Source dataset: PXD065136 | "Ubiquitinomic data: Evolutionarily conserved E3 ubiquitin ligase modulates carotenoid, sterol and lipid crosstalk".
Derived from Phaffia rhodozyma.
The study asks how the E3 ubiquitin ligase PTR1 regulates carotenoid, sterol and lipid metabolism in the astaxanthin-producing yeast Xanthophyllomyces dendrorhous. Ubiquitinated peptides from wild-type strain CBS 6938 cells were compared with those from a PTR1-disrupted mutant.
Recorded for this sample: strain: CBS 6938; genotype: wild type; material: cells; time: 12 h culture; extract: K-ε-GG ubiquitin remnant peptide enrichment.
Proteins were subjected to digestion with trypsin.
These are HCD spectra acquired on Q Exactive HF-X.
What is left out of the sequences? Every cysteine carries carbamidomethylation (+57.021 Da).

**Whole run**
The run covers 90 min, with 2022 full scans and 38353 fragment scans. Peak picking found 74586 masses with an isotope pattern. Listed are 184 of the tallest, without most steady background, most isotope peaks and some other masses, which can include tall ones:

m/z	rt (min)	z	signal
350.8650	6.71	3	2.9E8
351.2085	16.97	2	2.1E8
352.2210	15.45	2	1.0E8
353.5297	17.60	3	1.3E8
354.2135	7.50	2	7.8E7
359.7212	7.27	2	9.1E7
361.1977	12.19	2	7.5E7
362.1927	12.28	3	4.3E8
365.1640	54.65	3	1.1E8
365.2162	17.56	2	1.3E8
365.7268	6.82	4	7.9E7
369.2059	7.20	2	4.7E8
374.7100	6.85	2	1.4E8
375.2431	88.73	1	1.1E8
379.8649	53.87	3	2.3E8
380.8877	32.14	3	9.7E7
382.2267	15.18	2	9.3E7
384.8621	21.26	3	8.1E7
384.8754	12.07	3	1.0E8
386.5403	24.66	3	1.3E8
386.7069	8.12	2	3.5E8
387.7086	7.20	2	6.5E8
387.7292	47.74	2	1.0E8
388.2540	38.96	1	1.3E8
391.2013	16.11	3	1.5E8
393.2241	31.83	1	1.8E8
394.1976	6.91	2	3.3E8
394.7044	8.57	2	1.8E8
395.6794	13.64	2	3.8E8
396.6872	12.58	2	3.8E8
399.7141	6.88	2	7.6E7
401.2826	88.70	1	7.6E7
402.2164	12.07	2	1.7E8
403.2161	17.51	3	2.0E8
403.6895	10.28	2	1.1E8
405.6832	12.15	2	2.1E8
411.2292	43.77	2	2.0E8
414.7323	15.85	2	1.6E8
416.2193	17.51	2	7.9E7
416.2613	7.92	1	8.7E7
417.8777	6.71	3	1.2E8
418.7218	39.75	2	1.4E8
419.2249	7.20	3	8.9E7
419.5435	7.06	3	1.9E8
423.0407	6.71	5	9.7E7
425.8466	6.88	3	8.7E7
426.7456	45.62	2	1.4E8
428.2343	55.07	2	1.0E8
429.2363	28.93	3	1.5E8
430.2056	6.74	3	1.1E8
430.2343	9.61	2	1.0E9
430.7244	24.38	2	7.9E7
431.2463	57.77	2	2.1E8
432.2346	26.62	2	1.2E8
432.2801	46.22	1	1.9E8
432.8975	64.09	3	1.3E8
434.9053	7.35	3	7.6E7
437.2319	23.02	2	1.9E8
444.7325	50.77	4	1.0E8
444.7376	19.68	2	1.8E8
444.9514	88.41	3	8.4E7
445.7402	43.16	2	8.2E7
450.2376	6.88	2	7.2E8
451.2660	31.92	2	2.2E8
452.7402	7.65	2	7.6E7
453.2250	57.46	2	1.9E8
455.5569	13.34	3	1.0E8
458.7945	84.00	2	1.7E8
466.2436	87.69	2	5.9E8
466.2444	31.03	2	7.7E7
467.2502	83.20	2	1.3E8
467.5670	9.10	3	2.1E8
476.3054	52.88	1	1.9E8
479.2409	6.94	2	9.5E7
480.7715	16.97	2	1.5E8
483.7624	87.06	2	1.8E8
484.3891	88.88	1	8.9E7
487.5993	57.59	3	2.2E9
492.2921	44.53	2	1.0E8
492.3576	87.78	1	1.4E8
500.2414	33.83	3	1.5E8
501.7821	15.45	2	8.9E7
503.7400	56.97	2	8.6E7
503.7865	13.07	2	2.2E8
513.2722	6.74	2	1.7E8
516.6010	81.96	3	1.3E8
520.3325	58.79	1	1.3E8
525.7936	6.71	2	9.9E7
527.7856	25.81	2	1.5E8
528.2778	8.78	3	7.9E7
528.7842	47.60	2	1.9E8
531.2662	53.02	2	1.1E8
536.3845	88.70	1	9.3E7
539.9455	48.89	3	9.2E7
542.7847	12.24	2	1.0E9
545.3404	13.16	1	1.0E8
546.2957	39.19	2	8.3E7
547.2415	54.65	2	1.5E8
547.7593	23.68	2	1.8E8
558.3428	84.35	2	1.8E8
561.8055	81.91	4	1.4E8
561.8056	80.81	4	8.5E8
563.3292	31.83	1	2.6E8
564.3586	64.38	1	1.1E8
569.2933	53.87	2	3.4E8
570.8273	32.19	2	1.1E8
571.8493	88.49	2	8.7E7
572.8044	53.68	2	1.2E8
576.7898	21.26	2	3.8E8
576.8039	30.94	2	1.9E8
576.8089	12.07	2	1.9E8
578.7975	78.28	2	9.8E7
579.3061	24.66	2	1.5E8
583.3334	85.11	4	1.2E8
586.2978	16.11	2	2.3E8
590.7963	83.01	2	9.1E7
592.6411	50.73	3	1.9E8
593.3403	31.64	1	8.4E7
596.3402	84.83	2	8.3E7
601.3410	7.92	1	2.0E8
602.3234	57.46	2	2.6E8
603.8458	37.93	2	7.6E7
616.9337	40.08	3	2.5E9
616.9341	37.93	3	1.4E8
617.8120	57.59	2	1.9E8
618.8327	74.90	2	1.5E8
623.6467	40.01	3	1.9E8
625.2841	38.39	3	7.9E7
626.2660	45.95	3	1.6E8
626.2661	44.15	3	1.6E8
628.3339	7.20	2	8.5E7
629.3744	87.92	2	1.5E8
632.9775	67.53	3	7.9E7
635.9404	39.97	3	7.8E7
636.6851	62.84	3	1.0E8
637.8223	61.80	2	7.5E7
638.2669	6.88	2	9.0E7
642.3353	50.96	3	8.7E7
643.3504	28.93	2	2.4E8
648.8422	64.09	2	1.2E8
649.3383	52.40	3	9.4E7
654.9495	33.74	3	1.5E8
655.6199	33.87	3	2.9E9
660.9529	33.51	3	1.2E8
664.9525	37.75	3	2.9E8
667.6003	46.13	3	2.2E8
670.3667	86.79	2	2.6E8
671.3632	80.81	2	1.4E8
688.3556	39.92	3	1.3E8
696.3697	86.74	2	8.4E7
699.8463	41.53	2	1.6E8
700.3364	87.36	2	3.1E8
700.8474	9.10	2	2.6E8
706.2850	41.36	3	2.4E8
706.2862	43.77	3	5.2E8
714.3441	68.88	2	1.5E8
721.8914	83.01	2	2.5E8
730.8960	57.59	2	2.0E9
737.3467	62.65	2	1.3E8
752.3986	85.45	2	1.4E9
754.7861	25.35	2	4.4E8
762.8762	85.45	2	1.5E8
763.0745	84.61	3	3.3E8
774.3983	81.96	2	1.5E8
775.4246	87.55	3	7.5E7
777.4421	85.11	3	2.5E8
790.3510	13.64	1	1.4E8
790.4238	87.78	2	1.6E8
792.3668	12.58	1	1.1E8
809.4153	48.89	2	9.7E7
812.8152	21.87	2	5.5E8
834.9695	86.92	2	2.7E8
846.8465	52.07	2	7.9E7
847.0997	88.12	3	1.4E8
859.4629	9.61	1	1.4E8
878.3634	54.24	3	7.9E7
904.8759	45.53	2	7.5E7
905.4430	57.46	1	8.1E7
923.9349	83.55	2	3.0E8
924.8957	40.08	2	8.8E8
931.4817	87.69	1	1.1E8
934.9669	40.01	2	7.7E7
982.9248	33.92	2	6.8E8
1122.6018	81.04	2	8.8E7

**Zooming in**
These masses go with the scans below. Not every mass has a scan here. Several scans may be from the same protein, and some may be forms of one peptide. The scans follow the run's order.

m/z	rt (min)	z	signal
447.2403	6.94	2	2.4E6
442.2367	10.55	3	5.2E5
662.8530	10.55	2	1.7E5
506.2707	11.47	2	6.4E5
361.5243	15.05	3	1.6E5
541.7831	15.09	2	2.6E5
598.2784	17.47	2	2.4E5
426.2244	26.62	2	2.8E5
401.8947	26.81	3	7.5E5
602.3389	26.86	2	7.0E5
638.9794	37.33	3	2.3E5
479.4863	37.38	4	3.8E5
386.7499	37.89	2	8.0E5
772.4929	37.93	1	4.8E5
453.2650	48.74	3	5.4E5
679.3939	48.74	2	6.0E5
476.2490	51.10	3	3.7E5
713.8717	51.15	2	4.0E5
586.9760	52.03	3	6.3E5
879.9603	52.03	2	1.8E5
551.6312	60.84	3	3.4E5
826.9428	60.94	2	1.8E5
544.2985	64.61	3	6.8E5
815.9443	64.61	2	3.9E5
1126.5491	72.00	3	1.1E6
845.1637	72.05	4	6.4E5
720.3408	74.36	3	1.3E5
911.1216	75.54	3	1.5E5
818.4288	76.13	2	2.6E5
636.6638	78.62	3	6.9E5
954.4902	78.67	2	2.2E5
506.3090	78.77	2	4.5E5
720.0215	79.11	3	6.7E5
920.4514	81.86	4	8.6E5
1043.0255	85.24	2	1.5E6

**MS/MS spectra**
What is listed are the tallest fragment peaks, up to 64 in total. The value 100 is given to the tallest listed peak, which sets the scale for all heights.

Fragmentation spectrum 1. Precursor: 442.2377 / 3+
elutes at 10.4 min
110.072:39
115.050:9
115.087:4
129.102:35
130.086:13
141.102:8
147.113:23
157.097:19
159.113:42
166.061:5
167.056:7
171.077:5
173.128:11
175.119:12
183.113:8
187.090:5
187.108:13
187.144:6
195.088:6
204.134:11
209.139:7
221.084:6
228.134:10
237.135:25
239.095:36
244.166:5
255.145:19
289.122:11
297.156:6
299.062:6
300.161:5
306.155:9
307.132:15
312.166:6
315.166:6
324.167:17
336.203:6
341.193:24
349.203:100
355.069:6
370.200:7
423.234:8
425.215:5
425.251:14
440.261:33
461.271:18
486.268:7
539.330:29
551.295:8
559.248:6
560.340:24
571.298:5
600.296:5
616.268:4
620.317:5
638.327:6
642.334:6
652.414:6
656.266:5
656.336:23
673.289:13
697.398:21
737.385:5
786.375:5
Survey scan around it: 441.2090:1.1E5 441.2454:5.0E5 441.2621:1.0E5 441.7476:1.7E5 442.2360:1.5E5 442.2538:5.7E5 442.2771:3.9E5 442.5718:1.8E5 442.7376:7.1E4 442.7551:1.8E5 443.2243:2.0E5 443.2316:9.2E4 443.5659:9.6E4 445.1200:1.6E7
Suggested sequence: K(+114.04)SNDNLVVHGK
Match probability: 0.99
Protein: E3 ubiquitin-protein ligase (A0A0F7SQ62, Phaffia rhodozyma)
What each peak is: 110.072 -> immonium H, 129.102 -> y1-H2O, 130.086 -> y1-NH3, 147.113 -> y1, 187.108 -> y2-NH3, 204.134 -> y2, 312.166 -> b2-H2O, 324.167 -> y3-NH3, 336.203 -> VVH internal, 341.193 -> y3, 423.234 -> y4-NH3, 440.261 -> y4, 539.330 -> y5, 559.248 -> b4, 652.414 -> y6, 656.266 -> b5-NH3, 673.289 -> b5, 786.375 -> b6

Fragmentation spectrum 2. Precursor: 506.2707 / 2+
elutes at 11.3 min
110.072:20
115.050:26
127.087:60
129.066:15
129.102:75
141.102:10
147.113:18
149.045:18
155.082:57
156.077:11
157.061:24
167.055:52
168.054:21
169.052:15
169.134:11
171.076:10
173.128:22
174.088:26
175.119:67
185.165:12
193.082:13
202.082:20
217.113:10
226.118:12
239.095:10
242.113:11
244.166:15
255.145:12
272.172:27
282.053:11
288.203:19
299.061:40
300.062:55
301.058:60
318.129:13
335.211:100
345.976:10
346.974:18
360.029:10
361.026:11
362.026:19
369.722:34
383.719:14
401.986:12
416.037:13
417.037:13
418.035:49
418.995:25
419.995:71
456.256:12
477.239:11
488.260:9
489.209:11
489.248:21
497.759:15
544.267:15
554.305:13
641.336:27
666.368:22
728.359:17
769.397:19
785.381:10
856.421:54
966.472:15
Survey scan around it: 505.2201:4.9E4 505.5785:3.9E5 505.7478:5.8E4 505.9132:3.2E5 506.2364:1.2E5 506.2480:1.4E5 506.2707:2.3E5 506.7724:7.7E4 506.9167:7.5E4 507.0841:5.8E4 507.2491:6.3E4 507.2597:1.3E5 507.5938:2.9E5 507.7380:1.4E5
Suggested sequence: no peptide assigned

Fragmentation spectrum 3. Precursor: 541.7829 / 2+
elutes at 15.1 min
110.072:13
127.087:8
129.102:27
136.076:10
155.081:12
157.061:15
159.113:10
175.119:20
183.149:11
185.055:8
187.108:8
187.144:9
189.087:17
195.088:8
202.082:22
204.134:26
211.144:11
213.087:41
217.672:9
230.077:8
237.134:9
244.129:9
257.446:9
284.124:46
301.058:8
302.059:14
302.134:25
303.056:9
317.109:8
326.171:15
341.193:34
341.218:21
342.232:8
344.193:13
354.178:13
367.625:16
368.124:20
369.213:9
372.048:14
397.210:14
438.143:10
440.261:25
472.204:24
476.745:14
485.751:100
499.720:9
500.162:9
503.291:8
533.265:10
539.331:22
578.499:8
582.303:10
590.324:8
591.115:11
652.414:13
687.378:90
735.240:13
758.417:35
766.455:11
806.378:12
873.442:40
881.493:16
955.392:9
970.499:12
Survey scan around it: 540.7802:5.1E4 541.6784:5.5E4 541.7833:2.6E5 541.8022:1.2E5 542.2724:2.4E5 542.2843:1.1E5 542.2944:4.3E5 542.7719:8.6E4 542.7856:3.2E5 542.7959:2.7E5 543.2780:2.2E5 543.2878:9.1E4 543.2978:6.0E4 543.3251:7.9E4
Relative to scan 1, this peptide measures about 242.14 Da lighter. The peaks in common include that scan's y2, y3, y4, y5 and y6. Shifted by that mass: scan 1's b4 to 317.109 (b3 here).
Suggested sequence: SNDNLVVHGK
Match probability: 0.99
Protein: E3 ubiquitin-protein ligase (A0A0F7SQ62, Phaffia rhodozyma)
What each peak is: 110.072 -> immonium H, 129.102 -> y1-H2O, 185.055 -> b2-NH3, 187.108 -> y2-NH3, 202.082 -> b2, 204.134 -> y2, 317.109 -> b3, 341.193 -> y3, 440.261 -> y4, 533.265 -> p-NH3^2, 539.331 -> y5, 652.414 -> y6, 766.455 -> y7

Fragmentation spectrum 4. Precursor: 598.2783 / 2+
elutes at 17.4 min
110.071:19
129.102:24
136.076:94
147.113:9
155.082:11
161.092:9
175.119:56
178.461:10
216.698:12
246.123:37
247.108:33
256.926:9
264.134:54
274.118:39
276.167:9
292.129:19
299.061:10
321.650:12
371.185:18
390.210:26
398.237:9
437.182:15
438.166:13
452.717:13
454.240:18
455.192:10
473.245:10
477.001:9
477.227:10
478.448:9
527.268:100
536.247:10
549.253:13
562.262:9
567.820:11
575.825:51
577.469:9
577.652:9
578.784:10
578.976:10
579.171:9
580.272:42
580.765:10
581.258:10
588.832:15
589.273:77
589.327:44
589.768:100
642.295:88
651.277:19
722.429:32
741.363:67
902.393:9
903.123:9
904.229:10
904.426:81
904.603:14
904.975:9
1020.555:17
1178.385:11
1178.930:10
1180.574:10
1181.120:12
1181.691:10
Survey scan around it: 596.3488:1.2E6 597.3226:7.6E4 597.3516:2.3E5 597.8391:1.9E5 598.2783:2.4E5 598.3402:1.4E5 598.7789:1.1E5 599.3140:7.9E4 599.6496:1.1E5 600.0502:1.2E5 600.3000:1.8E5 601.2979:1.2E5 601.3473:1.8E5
Suggested sequence: QYYVDHNTR
Match probability: 0.99
Protein: E3 ubiquitin-protein ligase (A0A0F7SQ62, Phaffia rhodozyma)
What each peak is: 110.071 -> immonium H, 136.076 -> immonium Y, 175.119 -> y1, 264.134 -> y4^2, 274.118 -> b2-H2O, 276.167 -> y2, 292.129 -> b2, 321.650 -> y5^2, 371.185 -> y6^2, 390.210 -> y3, 437.182 -> b3-H2O, 438.166 -> b3-NH3, 452.717 -> y7^2, 455.192 -> b3, 527.268 -> y4, 536.247 -> b4-H2O, 589.273 -> p-H2O^2, 589.768 -> p-NH3^2, 642.295 -> y5, 651.277 -> b5-H2O, 741.363 -> y6, 904.426 -> y7

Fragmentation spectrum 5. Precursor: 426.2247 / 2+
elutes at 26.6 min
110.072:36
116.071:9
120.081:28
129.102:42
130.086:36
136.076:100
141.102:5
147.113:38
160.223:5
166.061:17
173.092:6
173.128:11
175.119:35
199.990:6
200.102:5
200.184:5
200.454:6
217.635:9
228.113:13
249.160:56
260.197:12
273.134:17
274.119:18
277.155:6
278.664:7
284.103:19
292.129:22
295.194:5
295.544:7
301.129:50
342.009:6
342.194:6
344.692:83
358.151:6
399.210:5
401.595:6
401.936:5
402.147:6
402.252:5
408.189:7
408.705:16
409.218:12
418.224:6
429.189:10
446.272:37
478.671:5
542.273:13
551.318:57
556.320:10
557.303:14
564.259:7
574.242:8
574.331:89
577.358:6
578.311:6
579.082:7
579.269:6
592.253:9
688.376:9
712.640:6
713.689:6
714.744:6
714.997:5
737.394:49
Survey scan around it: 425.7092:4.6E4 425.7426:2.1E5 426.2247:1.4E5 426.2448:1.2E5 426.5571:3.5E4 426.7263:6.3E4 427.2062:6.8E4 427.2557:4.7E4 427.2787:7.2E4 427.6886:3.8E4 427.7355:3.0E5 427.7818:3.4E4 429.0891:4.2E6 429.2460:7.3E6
Suggested sequence: YHGSFLK
Match probability: 0.98
Protein: non-specific serine/threonine protein kinase (A0A0F7SPV8, Phaffia rhodozyma)
What each peak is: 110.072 -> immonium H, 120.081 -> immonium F, 129.102 -> y1-H2O, 130.086 -> y1-NH3, 136.076 -> immonium Y, 147.113 -> y1, 260.197 -> y2, 273.134 -> a2, 274.119 -> GSF-H2O internal, 292.129 -> GSF internal, 301.129 -> b2, 344.692 -> y6^2, 358.151 -> b3, 429.189 -> HGSF internal, 551.318 -> y5, 564.259 -> a5, 574.242 -> b5-H2O, 592.253 -> b5, 688.376 -> y6

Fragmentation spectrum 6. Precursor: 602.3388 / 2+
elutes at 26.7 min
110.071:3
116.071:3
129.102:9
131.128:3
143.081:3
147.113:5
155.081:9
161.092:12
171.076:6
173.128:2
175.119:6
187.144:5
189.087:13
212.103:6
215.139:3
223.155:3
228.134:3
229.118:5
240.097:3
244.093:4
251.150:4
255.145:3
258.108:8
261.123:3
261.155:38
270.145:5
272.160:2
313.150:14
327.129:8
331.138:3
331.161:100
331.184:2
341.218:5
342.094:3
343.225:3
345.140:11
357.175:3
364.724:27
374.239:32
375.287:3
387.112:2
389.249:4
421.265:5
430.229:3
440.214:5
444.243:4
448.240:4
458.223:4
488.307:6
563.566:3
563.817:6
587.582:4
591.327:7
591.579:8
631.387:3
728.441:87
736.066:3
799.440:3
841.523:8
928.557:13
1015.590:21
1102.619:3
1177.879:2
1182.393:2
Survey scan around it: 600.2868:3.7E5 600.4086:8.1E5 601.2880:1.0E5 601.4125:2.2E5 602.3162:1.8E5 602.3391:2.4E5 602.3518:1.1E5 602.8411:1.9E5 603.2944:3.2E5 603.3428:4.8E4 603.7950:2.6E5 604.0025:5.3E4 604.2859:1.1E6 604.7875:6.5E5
Suggested sequence: TSSSLPK(+114.04)TIR
Match probability: 0.99
Protein: E3 ubiquitin-protein ligase (A0A0F7SQ62, Phaffia rhodozyma)
What each peak is: 161.092 -> a2, 171.076 -> b2-H2O, 175.119 -> y1, 189.087 -> b2, 258.108 -> b3-H2O, 345.140 -> b4-H2O, 364.724 -> y5^2, 389.249 -> y3, 421.265 -> y6^2, 458.223 -> b5-H2O, 631.387 -> y4, 728.441 -> y5, 841.523 -> y6, 928.557 -> y7, 1015.590 -> y8, 1102.619 -> y9

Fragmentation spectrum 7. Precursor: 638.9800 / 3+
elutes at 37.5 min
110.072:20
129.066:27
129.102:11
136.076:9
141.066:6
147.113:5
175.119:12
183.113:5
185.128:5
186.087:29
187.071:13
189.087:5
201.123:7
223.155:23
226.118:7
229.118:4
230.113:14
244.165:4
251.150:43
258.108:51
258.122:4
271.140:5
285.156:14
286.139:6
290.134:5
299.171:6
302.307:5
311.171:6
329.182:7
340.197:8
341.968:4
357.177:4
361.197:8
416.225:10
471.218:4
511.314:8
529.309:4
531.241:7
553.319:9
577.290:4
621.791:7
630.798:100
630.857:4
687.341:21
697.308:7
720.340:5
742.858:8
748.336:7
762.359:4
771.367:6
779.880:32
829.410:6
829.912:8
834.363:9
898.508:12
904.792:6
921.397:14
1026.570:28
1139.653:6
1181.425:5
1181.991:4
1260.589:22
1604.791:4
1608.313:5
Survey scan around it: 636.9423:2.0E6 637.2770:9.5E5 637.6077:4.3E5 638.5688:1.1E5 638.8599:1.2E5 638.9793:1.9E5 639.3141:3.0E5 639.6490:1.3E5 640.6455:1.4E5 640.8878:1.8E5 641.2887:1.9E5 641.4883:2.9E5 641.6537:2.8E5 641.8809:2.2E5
Suggested sequence: AGEVGQLPK(+114.04)SHTCFNR
Match probability: 0.99
Protein: E3 ubiquitin-protein ligase (A0A0F7SQ62, Phaffia rhodozyma)
What each peak is: 110.072 -> immonium H, 129.066 -> b2, 175.119 -> y1, 186.087 -> GQ internal, 187.071 -> GE internal, 201.123 -> EV-CO internal, 229.118 -> EV internal, 230.113 -> a3, 258.108 -> b3, 285.156 -> VGQ internal, 286.139 -> GEV internal, 299.171 -> GQL internal, 329.182 -> a4, 340.197 -> PK(+114.04) internal, 357.177 -> b4, 621.791 -> y9-H2O^2, 630.798 -> y9^2, 687.341 -> y10^2, 697.308 -> y5, 742.858 -> y11-NH3^2, 771.367 -> y12-NH3^2, 779.880 -> y12^2, 829.410 -> y13^2, 829.912 -> y13^2 13C, 834.363 -> y6, 921.397 -> y7, 1260.589 -> y9
Likely co-fragmented peptide: HLQGAQILPSGR, 2+, precursor 638.86. Ions: 251.150 -> b2, 416.225 -> y4, 529.309 -> y5, 898.508 -> y9, 1026.570 -> y10, 1139.653 -> y11

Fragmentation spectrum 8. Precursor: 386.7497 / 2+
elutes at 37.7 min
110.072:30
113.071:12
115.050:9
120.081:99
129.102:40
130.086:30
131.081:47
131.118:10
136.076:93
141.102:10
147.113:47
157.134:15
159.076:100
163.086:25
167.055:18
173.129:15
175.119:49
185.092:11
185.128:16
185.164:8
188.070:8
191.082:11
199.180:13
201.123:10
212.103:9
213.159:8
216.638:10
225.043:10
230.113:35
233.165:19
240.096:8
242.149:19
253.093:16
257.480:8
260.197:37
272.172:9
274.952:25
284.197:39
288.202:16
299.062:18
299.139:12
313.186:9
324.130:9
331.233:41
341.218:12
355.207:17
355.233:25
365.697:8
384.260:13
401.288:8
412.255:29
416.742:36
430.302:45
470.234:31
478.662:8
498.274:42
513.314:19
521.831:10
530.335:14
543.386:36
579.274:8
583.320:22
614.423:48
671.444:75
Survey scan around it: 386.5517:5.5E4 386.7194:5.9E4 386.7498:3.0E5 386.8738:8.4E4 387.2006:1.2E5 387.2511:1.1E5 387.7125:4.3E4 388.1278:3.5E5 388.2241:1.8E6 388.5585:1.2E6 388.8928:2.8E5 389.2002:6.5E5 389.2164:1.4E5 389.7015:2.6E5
Suggested sequence: TGALVAIK
Match probability: 0.99
Protein: non-specific serine/threonine protein kinase (A0A0F7SPV8, Phaffia rhodozyma)
What each peak is: 129.102 -> y1-H2O, 130.086 -> y1-NH3, 131.081 -> a2, 147.113 -> y1, 159.076 -> b2, 212.103 -> b3-H2O, 230.113 -> b3, 242.149 -> GAL internal, 260.197 -> y2, 284.197 -> ALV internal, 331.233 -> y3, 341.218 -> GALV internal, 355.233 -> ALVA internal, 430.302 -> y4, 543.386 -> y5, 614.423 -> y6, 671.444 -> y7

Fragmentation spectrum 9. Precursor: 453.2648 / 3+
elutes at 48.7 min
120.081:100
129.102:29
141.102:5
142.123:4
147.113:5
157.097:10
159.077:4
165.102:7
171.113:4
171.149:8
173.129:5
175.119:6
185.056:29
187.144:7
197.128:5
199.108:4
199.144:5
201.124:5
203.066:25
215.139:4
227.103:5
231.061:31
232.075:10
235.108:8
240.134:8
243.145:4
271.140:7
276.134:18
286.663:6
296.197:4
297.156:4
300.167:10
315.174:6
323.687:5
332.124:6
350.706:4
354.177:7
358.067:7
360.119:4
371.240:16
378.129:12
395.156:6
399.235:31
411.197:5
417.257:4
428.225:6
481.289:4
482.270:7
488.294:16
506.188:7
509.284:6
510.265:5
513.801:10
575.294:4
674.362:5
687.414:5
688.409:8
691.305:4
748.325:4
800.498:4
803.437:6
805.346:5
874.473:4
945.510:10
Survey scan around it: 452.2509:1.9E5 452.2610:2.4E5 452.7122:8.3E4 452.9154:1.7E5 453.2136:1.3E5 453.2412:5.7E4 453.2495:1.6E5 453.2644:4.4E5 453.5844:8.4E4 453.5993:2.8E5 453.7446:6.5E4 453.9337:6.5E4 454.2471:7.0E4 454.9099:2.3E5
Suggested sequence: LTVVAADSLAK(+114.04)R
Match probability: 0.90
Protein: E3 ubiquitin-protein ligase (A0A0F7SQ62, Phaffia rhodozyma)
What each peak is: 175.119 -> y1, 187.144 -> a2, 197.128 -> b2-H2O, 215.139 -> b2, 296.197 -> b3-H2O, 417.257 -> y2, 488.294 -> y3, 688.409 -> y5, 803.437 -> y6, 874.473 -> y7, 945.510 -> y8

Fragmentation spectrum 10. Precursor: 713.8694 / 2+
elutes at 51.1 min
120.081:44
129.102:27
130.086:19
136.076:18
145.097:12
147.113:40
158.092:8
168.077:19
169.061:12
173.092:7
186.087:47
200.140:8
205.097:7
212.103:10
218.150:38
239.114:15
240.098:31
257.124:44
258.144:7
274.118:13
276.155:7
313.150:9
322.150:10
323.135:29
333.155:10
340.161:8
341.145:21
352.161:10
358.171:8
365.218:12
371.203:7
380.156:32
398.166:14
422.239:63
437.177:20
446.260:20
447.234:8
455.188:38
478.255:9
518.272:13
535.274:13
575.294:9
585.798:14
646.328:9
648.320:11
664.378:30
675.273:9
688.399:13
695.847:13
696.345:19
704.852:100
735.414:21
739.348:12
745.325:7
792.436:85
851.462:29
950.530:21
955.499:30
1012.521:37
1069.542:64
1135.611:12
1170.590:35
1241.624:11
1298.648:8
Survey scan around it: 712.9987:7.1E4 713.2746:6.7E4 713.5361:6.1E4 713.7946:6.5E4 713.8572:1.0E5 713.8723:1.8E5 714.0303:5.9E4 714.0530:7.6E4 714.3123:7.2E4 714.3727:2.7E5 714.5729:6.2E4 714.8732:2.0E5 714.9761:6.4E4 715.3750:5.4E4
Suggested sequence: GSFGQVYK(+114.04)GIEK
Match probability: 0.99
Protein: non-specific serine/threonine protein kinase (A0A0F7SPV8, Phaffia rhodozyma)
What each peak is: 120.081 -> immonium F, 129.102 -> y1-H2O, 130.086 -> y1-NH3, 136.076 -> immonium Y, 147.113 -> y1, 258.144 -> y2-H2O, 274.118 -> b3-H2O, 276.155 -> y2, 333.155 -> FGQ internal, 446.260 -> y4, 688.399 -> y5, 739.348 -> b7, 851.462 -> y6, 950.530 -> y7, 1135.611 -> y9

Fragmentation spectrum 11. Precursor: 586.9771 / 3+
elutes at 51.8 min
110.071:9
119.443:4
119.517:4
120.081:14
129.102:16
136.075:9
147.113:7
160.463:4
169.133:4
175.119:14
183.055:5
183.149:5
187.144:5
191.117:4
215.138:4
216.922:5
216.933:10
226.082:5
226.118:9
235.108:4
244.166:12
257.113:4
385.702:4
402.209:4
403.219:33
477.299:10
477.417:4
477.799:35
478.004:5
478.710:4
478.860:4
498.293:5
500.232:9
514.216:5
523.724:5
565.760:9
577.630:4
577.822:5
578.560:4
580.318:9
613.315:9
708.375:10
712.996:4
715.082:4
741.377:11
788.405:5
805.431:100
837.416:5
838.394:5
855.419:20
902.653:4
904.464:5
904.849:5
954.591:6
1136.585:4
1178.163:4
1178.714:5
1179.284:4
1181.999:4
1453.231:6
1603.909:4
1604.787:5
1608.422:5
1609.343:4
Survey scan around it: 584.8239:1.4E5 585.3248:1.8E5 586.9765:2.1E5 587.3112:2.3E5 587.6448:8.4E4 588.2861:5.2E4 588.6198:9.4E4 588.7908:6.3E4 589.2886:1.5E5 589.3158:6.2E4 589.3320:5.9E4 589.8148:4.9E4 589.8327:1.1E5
Suggested sequence: LPSSLDQNVPQYK(+114.04)R
Match probability: 0.99
Protein: E3 ubiquitin-protein ligase (A0A0F7SQ62, Phaffia rhodozyma)
What each peak is: 136.075 -> immonium Y, 175.119 -> y1, 183.149 -> a2, 226.118 -> PQ internal, 403.219 -> y5^2, 498.293 -> b5, 500.232 -> PSSLD internal, 580.318 -> y3, 613.315 -> b6, 708.375 -> y4, 741.377 -> b7, 788.405 -> y5-NH3, 805.431 -> y5, 837.416 -> b8-H2O, 838.394 -> b8-NH3, 855.419 -> b8

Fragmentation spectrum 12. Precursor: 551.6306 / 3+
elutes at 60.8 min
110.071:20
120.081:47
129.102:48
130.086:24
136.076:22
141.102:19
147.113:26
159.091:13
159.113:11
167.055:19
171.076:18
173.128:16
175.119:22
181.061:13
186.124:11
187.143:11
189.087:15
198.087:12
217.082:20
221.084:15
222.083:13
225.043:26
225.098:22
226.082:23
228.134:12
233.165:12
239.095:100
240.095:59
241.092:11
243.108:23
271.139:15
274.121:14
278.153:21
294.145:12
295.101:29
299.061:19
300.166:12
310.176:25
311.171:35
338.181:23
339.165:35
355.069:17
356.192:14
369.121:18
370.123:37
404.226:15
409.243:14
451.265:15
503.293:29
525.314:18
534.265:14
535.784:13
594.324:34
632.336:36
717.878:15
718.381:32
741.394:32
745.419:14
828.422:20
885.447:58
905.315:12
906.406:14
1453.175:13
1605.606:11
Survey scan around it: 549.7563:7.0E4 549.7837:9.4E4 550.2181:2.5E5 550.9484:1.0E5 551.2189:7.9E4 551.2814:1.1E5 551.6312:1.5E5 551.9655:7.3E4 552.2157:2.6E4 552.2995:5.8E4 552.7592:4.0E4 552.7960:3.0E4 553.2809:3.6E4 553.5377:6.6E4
Suggested sequence: QNIIGK(+114.04)GSFGQVYK
Match probability: 0.99
Protein: non-specific serine/threonine protein kinase (A0A0F7SPV8, Phaffia rhodozyma)
What each peak is: 120.081 -> immonium F, 129.102 -> y1-H2O, 130.086 -> y1-NH3, 136.076 -> immonium Y, 147.113 -> y1, 225.098 -> b2-H2O, 226.082 -> b2-NH3, 243.108 -> b2, 310.176 -> y2, 338.181 -> b3-H2O, 339.165 -> b3-NH3, 356.192 -> b3, 404.226 -> b7-H2O^2, 409.243 -> y3, 451.265 -> b4-H2O, 534.265 -> K(+114.04)GSF internal, 594.324 -> y5, 741.394 -> y6, 828.422 -> y7, 885.447 -> y8

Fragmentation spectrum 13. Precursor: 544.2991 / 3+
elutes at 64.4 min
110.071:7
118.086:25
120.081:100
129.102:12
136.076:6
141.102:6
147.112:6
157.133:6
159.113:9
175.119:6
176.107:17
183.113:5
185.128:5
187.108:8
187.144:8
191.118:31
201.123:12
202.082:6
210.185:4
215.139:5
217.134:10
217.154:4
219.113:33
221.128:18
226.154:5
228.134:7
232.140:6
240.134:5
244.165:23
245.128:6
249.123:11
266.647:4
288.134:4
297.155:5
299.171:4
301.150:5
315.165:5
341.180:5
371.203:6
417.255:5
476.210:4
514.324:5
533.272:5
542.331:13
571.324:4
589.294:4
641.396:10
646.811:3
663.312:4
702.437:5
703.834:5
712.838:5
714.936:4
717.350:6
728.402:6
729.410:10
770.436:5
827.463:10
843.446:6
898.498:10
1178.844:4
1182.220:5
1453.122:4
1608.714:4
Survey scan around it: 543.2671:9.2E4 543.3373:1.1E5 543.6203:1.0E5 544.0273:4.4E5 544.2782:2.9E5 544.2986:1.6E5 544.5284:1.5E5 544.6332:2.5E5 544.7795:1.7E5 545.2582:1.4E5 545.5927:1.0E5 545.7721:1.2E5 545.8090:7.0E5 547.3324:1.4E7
Suggested sequence: FTIEK(+114.04)AGEVGQLPK
Match probability: 0.99
Protein: E3 ubiquitin-protein ligase (A0A0F7SQ62, Phaffia rhodozyma)
What each peak is: 120.081 -> immonium F, 129.102 -> y1-H2O, 147.112 -> y1, 221.128 -> a2, 226.154 -> y2-H2O, 244.165 -> y2, 249.123 -> b2, 299.171 -> GQL internal, 371.203 -> K(+114.04)AG internal, 542.331 -> y5, 641.396 -> y6, 770.436 -> y7, 827.463 -> y8, 898.498 -> y9

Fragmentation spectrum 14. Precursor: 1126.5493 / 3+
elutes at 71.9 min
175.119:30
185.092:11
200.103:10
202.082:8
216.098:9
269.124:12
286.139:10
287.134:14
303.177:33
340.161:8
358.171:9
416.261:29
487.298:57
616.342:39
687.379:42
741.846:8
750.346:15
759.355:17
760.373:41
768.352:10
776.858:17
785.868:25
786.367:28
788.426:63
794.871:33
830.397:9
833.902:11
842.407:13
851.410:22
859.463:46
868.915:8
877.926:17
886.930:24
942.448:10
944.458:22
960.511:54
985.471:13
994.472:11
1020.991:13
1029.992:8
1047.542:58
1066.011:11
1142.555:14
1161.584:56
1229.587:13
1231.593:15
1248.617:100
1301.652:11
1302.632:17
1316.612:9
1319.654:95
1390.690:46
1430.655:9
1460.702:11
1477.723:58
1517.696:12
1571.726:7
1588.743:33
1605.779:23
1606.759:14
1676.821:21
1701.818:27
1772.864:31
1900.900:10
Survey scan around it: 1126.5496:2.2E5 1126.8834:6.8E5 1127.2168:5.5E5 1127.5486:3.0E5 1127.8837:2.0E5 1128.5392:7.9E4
Suggested sequence: TTTWNRPSPTSSNSALAQSAASNSTATAEALQR
Match probability: 0.99
Protein: E3 ubiquitin-protein ligase (A0A0F7SQ62, Phaffia rhodozyma)
What each peak is: 175.119 -> y1, 185.092 -> b2-H2O, 200.103 -> AQ internal, 202.082 -> SN internal, 216.098 -> QS internal, 269.124 -> AQS-H2O internal, 286.139 -> b3-H2O, 287.134 -> AQS internal, 303.177 -> y2, 358.171 -> AQSA internal, 416.261 -> y3, 487.298 -> y4, 616.342 -> y5, 687.379 -> y6, 750.346 -> b14-H2O^2, 759.355 -> b14^2, 760.373 -> b6, 785.868 -> b15-H2O^2, 786.367 -> b15-H2O^2 13C, 788.426 -> y7, 794.871 -> b15^2, 830.397 -> y17-NH3^2, 842.407 -> b16-H2O^2, 851.410 -> b16^2, 859.463 -> y8, 877.926 -> b17-H2O^2, 886.930 -> b17^2, 942.448 -> b18-NH3^2, 944.458 -> b8, 960.511 -> y9, 985.471 -> b19-H2O^2, 994.472 -> b19^2, 1020.991 -> b20-H2O^2, 1029.992 -> b20^2, 1047.542 -> y10, 1142.555 -> b10, 1161.584 -> y11, 1229.587 -> b11, 1231.593 -> y12-NH3, 1248.617 -> y12, 1301.652 -> y13-H2O, 1302.632 -> y13-NH3, 1316.612 -> b12, 1319.654 -> y13, 1390.690 -> y14, 1430.655 -> b13, 1460.702 -> y15-NH3, 1477.723 -> y15, 1517.696 -> b14, 1588.743 -> b15, 1605.779 -> y16, 1676.821 -> y17, 1701.818 -> b16, 1772.864 -> b17, 1900.900 -> b18

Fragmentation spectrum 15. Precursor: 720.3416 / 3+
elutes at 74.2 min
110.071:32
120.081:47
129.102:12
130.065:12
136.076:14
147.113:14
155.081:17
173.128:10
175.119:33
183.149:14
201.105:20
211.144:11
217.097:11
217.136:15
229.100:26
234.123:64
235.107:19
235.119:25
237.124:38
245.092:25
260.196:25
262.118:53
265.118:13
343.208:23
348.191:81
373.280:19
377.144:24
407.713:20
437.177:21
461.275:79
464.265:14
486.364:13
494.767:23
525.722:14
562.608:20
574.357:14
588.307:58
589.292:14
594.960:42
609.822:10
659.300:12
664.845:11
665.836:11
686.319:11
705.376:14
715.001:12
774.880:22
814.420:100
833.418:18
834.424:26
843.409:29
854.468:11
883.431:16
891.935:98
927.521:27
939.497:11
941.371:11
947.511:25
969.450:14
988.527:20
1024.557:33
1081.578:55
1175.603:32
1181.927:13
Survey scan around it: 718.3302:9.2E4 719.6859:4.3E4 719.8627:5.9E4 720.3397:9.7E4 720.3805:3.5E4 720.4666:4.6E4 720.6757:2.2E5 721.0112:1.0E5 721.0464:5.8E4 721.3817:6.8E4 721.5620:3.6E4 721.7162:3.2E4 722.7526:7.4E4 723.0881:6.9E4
Suggested sequence: NFDPHSDQHGPLPLNWER
Match probability: 0.99
Protein: E3 ubiquitin-protein ligase (A0A0F7SQ62, Phaffia rhodozyma)
What each peak is: 110.071 -> immonium H, 120.081 -> immonium F, 155.081 -> GP internal, 175.119 -> y1, 183.149 -> PL-CO internal, 211.144 -> PL internal, 234.123 -> a2, 235.119 -> PH internal, 245.092 -> b2-NH3, 262.118 -> b2, 377.144 -> b3, 407.713 -> y6^2, 437.177 -> DPHS internal, 594.960 -> y15^3, 609.822 -> y10^2, 664.845 -> y11-H2O^2, 774.880 -> y13^2, 814.420 -> y6, 843.409 -> y14^2, 883.431 -> y15-NH3^2, 891.935 -> y15^2, 941.371 -> b8, 1024.557 -> y8, 1081.578 -> y9

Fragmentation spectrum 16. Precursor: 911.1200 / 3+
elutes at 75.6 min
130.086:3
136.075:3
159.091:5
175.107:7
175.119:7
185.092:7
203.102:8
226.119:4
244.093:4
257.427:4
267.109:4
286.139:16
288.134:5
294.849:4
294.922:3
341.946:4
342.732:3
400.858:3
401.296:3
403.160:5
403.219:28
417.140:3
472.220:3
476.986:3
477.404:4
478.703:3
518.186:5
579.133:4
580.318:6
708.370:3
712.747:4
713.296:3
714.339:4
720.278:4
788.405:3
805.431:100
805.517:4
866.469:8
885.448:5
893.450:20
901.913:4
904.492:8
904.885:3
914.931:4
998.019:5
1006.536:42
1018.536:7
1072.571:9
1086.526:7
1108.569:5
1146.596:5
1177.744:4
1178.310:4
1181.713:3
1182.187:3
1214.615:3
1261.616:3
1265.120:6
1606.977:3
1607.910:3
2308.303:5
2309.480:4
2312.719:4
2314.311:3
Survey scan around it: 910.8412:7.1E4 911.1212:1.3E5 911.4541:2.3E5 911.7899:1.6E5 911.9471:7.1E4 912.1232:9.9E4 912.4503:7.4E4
Compared with scan 11, this peptide measures about 972.43 Da heavier. The peaks in common include that scan's y1, y3, y4, y5 and y5^2.
Suggested sequence: TTTWDDPRLPSSLDQNVPQYK(+114.04)R
Match probability: 0.99
Protein: E3 ubiquitin-protein ligase (A0A0F7SQ62, Phaffia rhodozyma)
What each peak is: 136.075 -> immonium Y, 159.091 -> immonium W, 175.107 -> a2, 175.119 -> y1, 185.092 -> b2-H2O, 203.102 -> b2, 226.119 -> PQ internal, 244.093 -> DQ internal, 286.139 -> b3-H2O, 288.134 -> TW internal, 403.160 -> TWD internal, 403.219 -> y5^2, 417.140 -> WDD internal, 472.220 -> b4-H2O, 478.703 -> b8-NH3^2, 518.186 -> TWDD internal, 580.318 -> y3, 708.370 -> y4, 720.278 -> b6, 788.405 -> y5-NH3, 805.431 -> y5, 904.492 -> y6, 998.019 -> y16-NH3^2, 1006.536 -> y16^2, 1018.536 -> y7, 1086.526 -> b9, 1146.596 -> y8, 1214.615 -> y19^2, 1261.616 -> y9, 1265.120 -> y20^2

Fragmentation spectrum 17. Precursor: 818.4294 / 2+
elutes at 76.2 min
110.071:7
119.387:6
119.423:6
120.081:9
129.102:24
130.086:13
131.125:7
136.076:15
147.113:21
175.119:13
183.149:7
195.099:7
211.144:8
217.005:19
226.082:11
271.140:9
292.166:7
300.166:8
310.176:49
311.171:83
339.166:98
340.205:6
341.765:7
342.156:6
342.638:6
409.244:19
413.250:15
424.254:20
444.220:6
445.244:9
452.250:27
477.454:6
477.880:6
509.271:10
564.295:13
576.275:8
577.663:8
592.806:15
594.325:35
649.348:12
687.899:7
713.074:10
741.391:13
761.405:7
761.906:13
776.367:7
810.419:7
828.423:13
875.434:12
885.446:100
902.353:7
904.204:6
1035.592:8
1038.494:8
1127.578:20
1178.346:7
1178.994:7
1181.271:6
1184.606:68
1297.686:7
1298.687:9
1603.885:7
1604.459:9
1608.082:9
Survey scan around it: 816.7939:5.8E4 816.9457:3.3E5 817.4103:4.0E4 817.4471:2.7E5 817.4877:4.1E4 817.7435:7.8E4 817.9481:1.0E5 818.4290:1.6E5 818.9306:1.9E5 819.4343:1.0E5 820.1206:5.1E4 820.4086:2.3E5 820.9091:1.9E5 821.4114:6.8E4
Against scan 12, the neutral mass is about 17.03 Da lighter. Shared peaks include that scan's y1, y2, y3, y5, y6, y7 and y8. Moved by the same mass: that scan's b2 to 226.082, b3 to 339.166.
Suggested sequence: (-17.03)-QNIIGK(+114.04)GSFGQVYK
Match probability: 0.99
Protein: non-specific serine/threonine protein kinase (A0A0F7SPV8, Phaffia rhodozyma)
What each peak is: 120.081 -> immonium F, 129.102 -> y1-H2O, 130.086 -> y1-NH3, 136.076 -> immonium Y, 147.113 -> y1, 226.082 -> b2, 292.166 -> y2-H2O, 300.166 -> GK(+114.04) internal, 310.176 -> y2, 311.171 -> a3, 339.166 -> b3, 409.244 -> y3, 413.250 -> IGK(+114.04) internal, 424.254 -> a4, 444.220 -> GK(+114.04)GS internal, 452.250 -> b4, 509.271 -> b5, 564.295 -> y9^2, 592.806 -> y10^2, 594.325 -> y5, 649.348 -> y11^2, 741.391 -> y6, 810.419 -> y7-H2O, 828.423 -> y7, 885.446 -> y8, 1127.578 -> y9, 1184.606 -> y10, 1297.686 -> y11, 1298.687 -> y11 13C

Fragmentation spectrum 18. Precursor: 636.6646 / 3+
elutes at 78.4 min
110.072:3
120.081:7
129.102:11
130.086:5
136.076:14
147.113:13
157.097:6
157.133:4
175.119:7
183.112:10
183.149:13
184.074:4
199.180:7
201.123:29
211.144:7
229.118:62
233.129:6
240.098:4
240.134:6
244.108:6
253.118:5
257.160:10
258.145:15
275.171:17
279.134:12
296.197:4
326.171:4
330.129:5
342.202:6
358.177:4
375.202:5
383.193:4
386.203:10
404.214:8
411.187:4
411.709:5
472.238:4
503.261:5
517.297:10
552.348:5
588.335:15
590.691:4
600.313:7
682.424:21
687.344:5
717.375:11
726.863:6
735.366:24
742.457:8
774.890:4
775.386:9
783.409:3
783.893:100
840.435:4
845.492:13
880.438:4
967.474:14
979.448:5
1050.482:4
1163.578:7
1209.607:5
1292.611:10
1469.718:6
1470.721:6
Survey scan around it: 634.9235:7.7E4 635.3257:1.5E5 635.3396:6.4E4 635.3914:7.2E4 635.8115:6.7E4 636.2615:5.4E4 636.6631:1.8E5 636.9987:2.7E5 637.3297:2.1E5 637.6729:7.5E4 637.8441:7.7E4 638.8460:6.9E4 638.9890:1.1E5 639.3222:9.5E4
Suggested sequence: IDLPPYK(+114.04)SYEALEQK
Match probability: 0.99
Protein: E3 ubiquitin-protein ligase (A0A0F7SQ62, Phaffia rhodozyma)
What each peak is: 129.102 -> y1-H2O, 130.086 -> y1-NH3, 136.076 -> immonium Y, 147.113 -> y1, 183.149 -> LP-CO internal, 201.123 -> a2, 211.144 -> LP internal, 229.118 -> b2, 257.160 -> y2-H2O, 258.145 -> y2-NH3, 275.171 -> y2, 326.171 -> DLP internal, 342.202 -> b3, 358.177 -> PPY internal, 386.203 -> y3-H2O, 404.214 -> y3, 503.261 -> PYK(+114.04) internal, 517.297 -> y4, 588.335 -> y5, 600.313 -> PPYK(+114.04) internal, 687.344 -> b11-H2O^2, 717.375 -> y6, 735.366 -> y11^2, 774.890 -> y12-H2O^2, 775.386 -> y12-NH3^2, 783.893 -> y12^2, 840.435 -> y13^2, 880.438 -> y7, 967.474 -> y8, 1209.607 -> y9, 1469.718 -> y11, 1470.721 -> y11 13C

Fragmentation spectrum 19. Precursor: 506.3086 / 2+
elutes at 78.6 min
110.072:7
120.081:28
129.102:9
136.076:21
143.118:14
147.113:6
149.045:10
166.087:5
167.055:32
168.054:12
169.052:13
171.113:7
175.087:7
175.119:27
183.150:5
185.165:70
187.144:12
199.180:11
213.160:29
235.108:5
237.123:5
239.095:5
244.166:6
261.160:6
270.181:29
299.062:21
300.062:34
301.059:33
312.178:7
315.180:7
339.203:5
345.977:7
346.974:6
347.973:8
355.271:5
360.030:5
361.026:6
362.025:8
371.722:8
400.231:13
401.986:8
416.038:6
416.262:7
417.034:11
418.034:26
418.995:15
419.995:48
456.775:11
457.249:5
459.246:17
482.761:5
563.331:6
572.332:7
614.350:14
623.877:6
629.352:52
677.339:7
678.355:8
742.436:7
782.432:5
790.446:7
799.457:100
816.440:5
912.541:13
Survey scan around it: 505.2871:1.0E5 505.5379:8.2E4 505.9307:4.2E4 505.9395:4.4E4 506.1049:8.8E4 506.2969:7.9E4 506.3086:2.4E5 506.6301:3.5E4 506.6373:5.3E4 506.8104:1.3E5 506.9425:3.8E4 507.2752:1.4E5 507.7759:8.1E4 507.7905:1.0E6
Suggested sequence: VLGLGIFHR
Match probability: 0.99
Protein: E3 ubiquitin-protein ligase (A0A0F7SQ62, Phaffia rhodozyma)
What each peak is: 110.072 -> immonium H, 120.081 -> immonium F, 143.118 -> LG-CO internal, 171.113 -> LG internal, 175.119 -> y1, 185.165 -> a2, 213.160 -> b2, 261.160 -> IF internal, 270.181 -> b3, 312.178 -> y2, 315.180 -> y5^2, 371.722 -> y6^2, 400.231 -> y7^2, 456.775 -> y8^2, 459.246 -> y3, 572.332 -> y4, 629.352 -> y5, 742.436 -> y6, 782.432 -> y7-NH3, 799.457 -> y7, 912.541 -> y8

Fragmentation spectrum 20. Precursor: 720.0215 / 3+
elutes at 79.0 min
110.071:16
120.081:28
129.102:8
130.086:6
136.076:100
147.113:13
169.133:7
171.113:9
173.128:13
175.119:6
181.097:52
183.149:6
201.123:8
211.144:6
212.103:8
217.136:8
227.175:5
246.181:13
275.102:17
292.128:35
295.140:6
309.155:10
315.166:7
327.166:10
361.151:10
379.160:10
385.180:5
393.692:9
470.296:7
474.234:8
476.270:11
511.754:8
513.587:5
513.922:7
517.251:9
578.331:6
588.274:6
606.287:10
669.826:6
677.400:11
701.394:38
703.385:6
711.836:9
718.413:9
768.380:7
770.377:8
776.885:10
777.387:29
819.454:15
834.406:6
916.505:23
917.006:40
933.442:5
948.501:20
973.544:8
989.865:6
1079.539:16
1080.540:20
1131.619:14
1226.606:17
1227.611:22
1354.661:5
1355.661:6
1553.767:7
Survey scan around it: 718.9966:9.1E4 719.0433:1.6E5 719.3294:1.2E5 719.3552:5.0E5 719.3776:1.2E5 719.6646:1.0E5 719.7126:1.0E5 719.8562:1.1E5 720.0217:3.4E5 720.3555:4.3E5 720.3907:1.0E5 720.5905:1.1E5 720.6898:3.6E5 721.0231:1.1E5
Suggested sequence: YQSLNPTQFMETK(+114.04)TEVK
Match probability: 0.99
Protein: non-specific serine/threonine protein kinase (A0A0F7SPV8, Phaffia rhodozyma)
What each peak is: 120.081 -> immonium F, 129.102 -> y1-H2O, 130.086 -> y1-NH3, 136.076 -> immonium Y, 147.113 -> y1, 173.128 -> SL-CO internal, 201.123 -> SL internal, 212.103 -> NP internal, 246.181 -> y2, 275.102 -> b2-NH3, 292.128 -> b2, 309.155 -> PTQ-H2O internal, 315.166 -> SLN internal, 327.166 -> PTQ internal, 361.151 -> b3-H2O, 379.160 -> b3, 474.234 -> b4-H2O, 476.270 -> y4, 588.274 -> b5-H2O, 606.287 -> b5, 718.413 -> y5, 768.380 -> y12-NH3^2, 776.885 -> y12^2, 819.454 -> y6, 948.501 -> y7, 1079.539 -> y8, 1080.540 -> y8 13C, 1226.606 -> y9, 1227.611 -> y9 13C, 1354.661 -> y10, 1355.661 -> y10 13C

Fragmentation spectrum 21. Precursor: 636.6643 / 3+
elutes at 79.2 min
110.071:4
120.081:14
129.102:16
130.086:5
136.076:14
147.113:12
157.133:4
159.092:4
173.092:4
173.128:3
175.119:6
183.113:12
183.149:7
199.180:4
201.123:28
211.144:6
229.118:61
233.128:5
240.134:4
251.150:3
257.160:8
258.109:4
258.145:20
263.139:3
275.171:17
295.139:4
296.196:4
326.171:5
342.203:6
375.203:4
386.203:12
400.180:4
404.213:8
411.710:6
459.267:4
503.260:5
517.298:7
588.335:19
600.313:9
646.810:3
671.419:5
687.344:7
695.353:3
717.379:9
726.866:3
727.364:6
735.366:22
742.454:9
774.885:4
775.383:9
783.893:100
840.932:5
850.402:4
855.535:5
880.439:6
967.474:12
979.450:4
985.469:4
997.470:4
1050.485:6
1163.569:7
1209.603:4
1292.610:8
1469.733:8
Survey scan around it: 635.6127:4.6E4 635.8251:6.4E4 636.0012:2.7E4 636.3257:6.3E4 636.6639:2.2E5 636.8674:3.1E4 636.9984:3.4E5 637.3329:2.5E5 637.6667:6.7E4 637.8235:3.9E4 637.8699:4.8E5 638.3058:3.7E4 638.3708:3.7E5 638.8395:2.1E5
Same precursor as scan 18. The peaks in common include that scan's y5, y6, y7, y8, y9, y11, y11^2 and y12^2.
Suggested sequence: IDLPPYK(+114.04)SYEALEQK
Match probability: 0.99
Protein: E3 ubiquitin-protein ligase (A0A0F7SQ62, Phaffia rhodozyma)
What each peak is: 129.102 -> y1-H2O, 130.086 -> y1-NH3, 136.076 -> immonium Y, 147.113 -> y1, 183.149 -> LP-CO internal, 201.123 -> a2, 211.144 -> LP internal, 229.118 -> b2, 257.160 -> y2-H2O, 258.109 -> EQ internal, 258.145 -> y2-NH3, 275.171 -> y2, 326.171 -> DLP internal, 342.203 -> b3, 386.203 -> y3-H2O, 404.213 -> y3, 503.260 -> PYK(+114.04) internal, 517.298 -> y4, 588.335 -> y5, 600.313 -> PPYK(+114.04) internal, 687.344 -> b11-H2O^2, 717.379 -> y6, 735.366 -> y11^2, 774.885 -> y12-H2O^2, 775.383 -> y12-NH3^2, 783.893 -> y12^2, 880.439 -> y7, 967.474 -> y8, 1209.603 -> y9, 1469.733 -> y11

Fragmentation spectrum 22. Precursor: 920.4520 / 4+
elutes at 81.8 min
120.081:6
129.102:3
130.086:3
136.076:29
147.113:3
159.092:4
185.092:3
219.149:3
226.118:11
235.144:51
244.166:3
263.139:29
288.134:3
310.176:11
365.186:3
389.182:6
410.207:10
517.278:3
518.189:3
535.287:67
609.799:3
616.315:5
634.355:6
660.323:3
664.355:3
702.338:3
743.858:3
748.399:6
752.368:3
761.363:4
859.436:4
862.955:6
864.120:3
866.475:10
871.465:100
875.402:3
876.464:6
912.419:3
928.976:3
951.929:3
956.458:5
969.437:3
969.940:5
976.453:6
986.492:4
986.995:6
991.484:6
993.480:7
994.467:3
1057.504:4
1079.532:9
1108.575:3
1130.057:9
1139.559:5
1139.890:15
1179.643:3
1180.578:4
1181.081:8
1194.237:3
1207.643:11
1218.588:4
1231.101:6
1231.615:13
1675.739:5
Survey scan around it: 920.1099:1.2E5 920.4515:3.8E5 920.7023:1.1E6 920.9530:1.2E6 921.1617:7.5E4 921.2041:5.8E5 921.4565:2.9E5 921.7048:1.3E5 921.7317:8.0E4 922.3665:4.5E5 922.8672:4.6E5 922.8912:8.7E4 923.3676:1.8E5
Suggested sequence: VYFVDHNTK(+114.04)TTTWDDPRLPSSLDQNVPQYK
Match probability: 0.99
Protein: E3 ubiquitin-protein ligase (A0A0F7SQ62, Phaffia rhodozyma)
What each peak is: 120.081 -> immonium F, 129.102 -> y1-H2O, 130.086 -> y1-NH3, 136.076 -> immonium Y, 147.113 -> y1, 159.092 -> immonium W, 185.092 -> PS internal, 226.118 -> PQ internal, 235.144 -> a2, 263.139 -> b2, 288.134 -> TW internal, 310.176 -> y2, 389.182 -> TTW internal, 410.207 -> b3, 517.278 -> y4-H2O, 518.189 -> TWDD internal, 535.287 -> y4, 609.799 -> b9^2, 634.355 -> y5, 660.323 -> b10^2, 702.338 -> b11-NH3^2, 748.399 -> y6, 752.368 -> b12-H2O^2, 761.363 -> b6, 859.436 -> y7-NH3, 862.955 -> y15-NH3^2, 871.465 -> y15^2, 875.402 -> b7, 876.464 -> y7, 928.976 -> y16^2, 969.437 -> b15^2, 969.940 -> b15^2 13C, 976.453 -> b8, 986.492 -> y17^2, 986.995 -> y17^2 13C, 991.484 -> y8, 1057.504 -> y26^3, 1079.532 -> y18^2, 1130.057 -> y19^2, 1139.559 -> y28^3, 1139.890 -> y28^3 13C, 1180.578 -> y20^2, 1181.081 -> y20^2 13C, 1218.588 -> b9, 1231.101 -> y21^2

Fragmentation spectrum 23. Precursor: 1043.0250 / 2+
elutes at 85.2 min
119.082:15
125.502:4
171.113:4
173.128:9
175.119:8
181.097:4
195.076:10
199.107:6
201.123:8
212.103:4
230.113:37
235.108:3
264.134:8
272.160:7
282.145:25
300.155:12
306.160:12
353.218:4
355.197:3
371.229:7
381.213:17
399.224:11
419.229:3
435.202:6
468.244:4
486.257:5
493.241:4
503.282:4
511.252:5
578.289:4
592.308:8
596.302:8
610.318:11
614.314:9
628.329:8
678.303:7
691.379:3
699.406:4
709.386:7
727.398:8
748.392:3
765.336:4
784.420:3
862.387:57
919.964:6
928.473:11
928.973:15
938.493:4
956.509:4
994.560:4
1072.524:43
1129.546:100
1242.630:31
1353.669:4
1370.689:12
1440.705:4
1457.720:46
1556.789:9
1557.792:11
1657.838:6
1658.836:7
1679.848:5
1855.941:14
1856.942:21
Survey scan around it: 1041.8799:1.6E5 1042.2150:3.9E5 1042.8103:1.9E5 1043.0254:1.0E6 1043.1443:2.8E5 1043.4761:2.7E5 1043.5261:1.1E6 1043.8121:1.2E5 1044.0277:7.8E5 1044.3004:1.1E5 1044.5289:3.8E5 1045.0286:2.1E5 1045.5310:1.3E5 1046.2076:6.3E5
Suggested sequence: TQPTTVSQLGPLPSGWEMR
Match probability: 0.99
Protein: E3 ubiquitin-protein ligase (A0A0F7SQ62, Phaffia rhodozyma)
What each peak is: 171.113 -> LG internal, 173.128 -> TV-CO internal, 175.119 -> y1, 181.097 -> PT-H2O internal, 199.107 -> PT internal, 201.123 -> TV internal, 212.103 -> b2-H2O, 230.113 -> b2, 282.145 -> PTT-H2O internal, 300.155 -> PTT internal, 306.160 -> y2, 355.197 -> LPSG internal, 399.224 -> PTTV internal, 435.202 -> y3, 486.257 -> PTTVS internal, 511.252 -> b5-H2O, 610.318 -> b6-H2O, 614.314 -> PTTVSQ internal, 628.329 -> b6, 678.303 -> y5, 765.336 -> y6, 862.387 -> y7, 919.964 -> y17-NH3^2, 928.473 -> y17^2, 928.973 -> y17^2 13C, 938.493 -> b9-H2O, 956.509 -> b9, 1072.524 -> y9, 1129.546 -> y10, 1242.630 -> y11, 1353.669 -> y12-NH3, 1370.689 -> y12, 1440.705 -> y13-NH3, 1457.720 -> y13, 1556.789 -> y14, 1557.792 -> y14 13C, 1657.838 -> y15, 1658.836 -> y15 13C, 1855.941 -> y17, 1856.942 -> y17 13C

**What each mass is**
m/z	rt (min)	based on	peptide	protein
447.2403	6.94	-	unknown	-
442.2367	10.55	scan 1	K(+114.04)SNDNLVVHGK	E3 ubiquitin-protein ligase (A0A0F7SQ62)
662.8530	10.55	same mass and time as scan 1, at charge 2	K(+114.04)SNDNLVVHGK	E3 ubiquitin-protein ligase (A0A0F7SQ62)
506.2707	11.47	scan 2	unknown	-
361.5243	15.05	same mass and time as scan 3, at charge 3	SNDNLVVHGK	E3 ubiquitin-protein ligase (A0A0F7SQ62)
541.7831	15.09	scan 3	SNDNLVVHGK	E3 ubiquitin-protein ligase (A0A0F7SQ62)
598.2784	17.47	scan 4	QYYVDHNTR	E3 ubiquitin-protein ligase (A0A0F7SQ62)
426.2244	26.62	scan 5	YHGSFLK	non-specific serine/threonine protein kinase (A0A0F7SPV8)
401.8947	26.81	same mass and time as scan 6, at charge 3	TSSSLPK(+114.04)TIR	E3 ubiquitin-protein ligase (A0A0F7SQ62)
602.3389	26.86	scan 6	TSSSLPK(+114.04)TIR	E3 ubiquitin-protein ligase (A0A0F7SQ62)
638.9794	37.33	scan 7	AGEVGQLPK(+114.04)SHTCFNR	E3 ubiquitin-protein ligase (A0A0F7SQ62)
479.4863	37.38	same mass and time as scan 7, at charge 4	AGEVGQLPK(+114.04)SHTCFNR	E3 ubiquitin-protein ligase (A0A0F7SQ62)
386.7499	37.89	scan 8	TGALVAIK	non-specific serine/threonine protein kinase (A0A0F7SPV8)
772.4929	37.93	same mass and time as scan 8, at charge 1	TGALVAIK	non-specific serine/threonine protein kinase (A0A0F7SPV8)
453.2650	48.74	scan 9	LTVVAADSLAK(+114.04)R	E3 ubiquitin-protein ligase (A0A0F7SQ62)
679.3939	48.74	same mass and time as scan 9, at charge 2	LTVVAADSLAK(+114.04)R	E3 ubiquitin-protein ligase (A0A0F7SQ62)
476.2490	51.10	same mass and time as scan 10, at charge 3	GSFGQVYK(+114.04)GIEK	non-specific serine/threonine protein kinase (A0A0F7SPV8)
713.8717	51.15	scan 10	GSFGQVYK(+114.04)GIEK	non-specific serine/threonine protein kinase (A0A0F7SPV8)
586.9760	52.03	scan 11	LPSSLDQNVPQYK(+114.04)R	E3 ubiquitin-protein ligase (A0A0F7SQ62)
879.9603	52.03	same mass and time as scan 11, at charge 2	LPSSLDQNVPQYK(+114.04)R	E3 ubiquitin-protein ligase (A0A0F7SQ62)
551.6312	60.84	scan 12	QNIIGK(+114.04)GSFGQVYK	non-specific serine/threonine protein kinase (A0A0F7SPV8)
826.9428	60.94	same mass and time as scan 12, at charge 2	QNIIGK(+114.04)GSFGQVYK	non-specific serine/threonine protein kinase (A0A0F7SPV8)
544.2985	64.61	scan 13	FTIEK(+114.04)AGEVGQLPK	E3 ubiquitin-protein ligase (A0A0F7SQ62)
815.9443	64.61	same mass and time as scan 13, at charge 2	FTIEK(+114.04)AGEVGQLPK	E3 ubiquitin-protein ligase (A0A0F7SQ62)
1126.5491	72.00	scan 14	TTTWNRPSPTSSNSALAQSAASNSTATAEALQR	E3 ubiquitin-protein ligase (A0A0F7SQ62)
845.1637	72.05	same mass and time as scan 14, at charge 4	TTTWNRPSPTSSNSALAQSAASNSTATAEALQR	E3 ubiquitin-protein ligase (A0A0F7SQ62)
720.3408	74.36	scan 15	NFDPHSDQHGPLPLNWER	E3 ubiquitin-protein ligase (A0A0F7SQ62)
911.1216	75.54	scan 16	TTTWDDPRLPSSLDQNVPQYK(+114.04)R	E3 ubiquitin-protein ligase (A0A0F7SQ62)
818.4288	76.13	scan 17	(-17.03)-QNIIGK(+114.04)GSFGQVYK	non-specific serine/threonine protein kinase (A0A0F7SPV8)
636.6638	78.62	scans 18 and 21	IDLPPYK(+114.04)SYEALEQK	E3 ubiquitin-protein ligase (A0A0F7SQ62)
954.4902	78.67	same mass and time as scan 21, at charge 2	IDLPPYK(+114.04)SYEALEQK	E3 ubiquitin-protein ligase (A0A0F7SQ62)
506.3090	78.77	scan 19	VLGLGIFHR	E3 ubiquitin-protein ligase (A0A0F7SQ62)
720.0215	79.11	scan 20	YQSLNPTQFMETK(+114.04)TEVK	non-specific serine/threonine protein kinase (A0A0F7SPV8)
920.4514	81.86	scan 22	VYFVDHNTK(+114.04)TTTWDDPRLPSSLDQNVPQYK	E3 ubiquitin-protein ligase (A0A0F7SQ62)
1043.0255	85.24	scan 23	TQPTTVSQLGPLPSGWEMR	E3 ubiquitin-protein ligase (A0A0F7SQ62)

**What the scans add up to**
- Scans 1, 3, 4, 6, 7, 9, 11, 13, 14, 15, 16, 18, 19, 21, 22 and 23: 15 peptides of E3 ubiquitin-protein ligase (A0A0F7SQ62, Phaffia rhodozyma). These scans cover residues 5-26, 118-128, 257-274, 282-323, 417-435, 442-472, 590-598 and 799-834 of its 848 residues.
- Scans 5, 8, 10, 12, 17 and 20: 5 peptides of non-specific serine/threonine protein kinase (A0A0F7SPV8, Phaffia rhodozyma). These scans cover residues 19-36, 38-45, 77-83 and 424-440 of its 593 residues.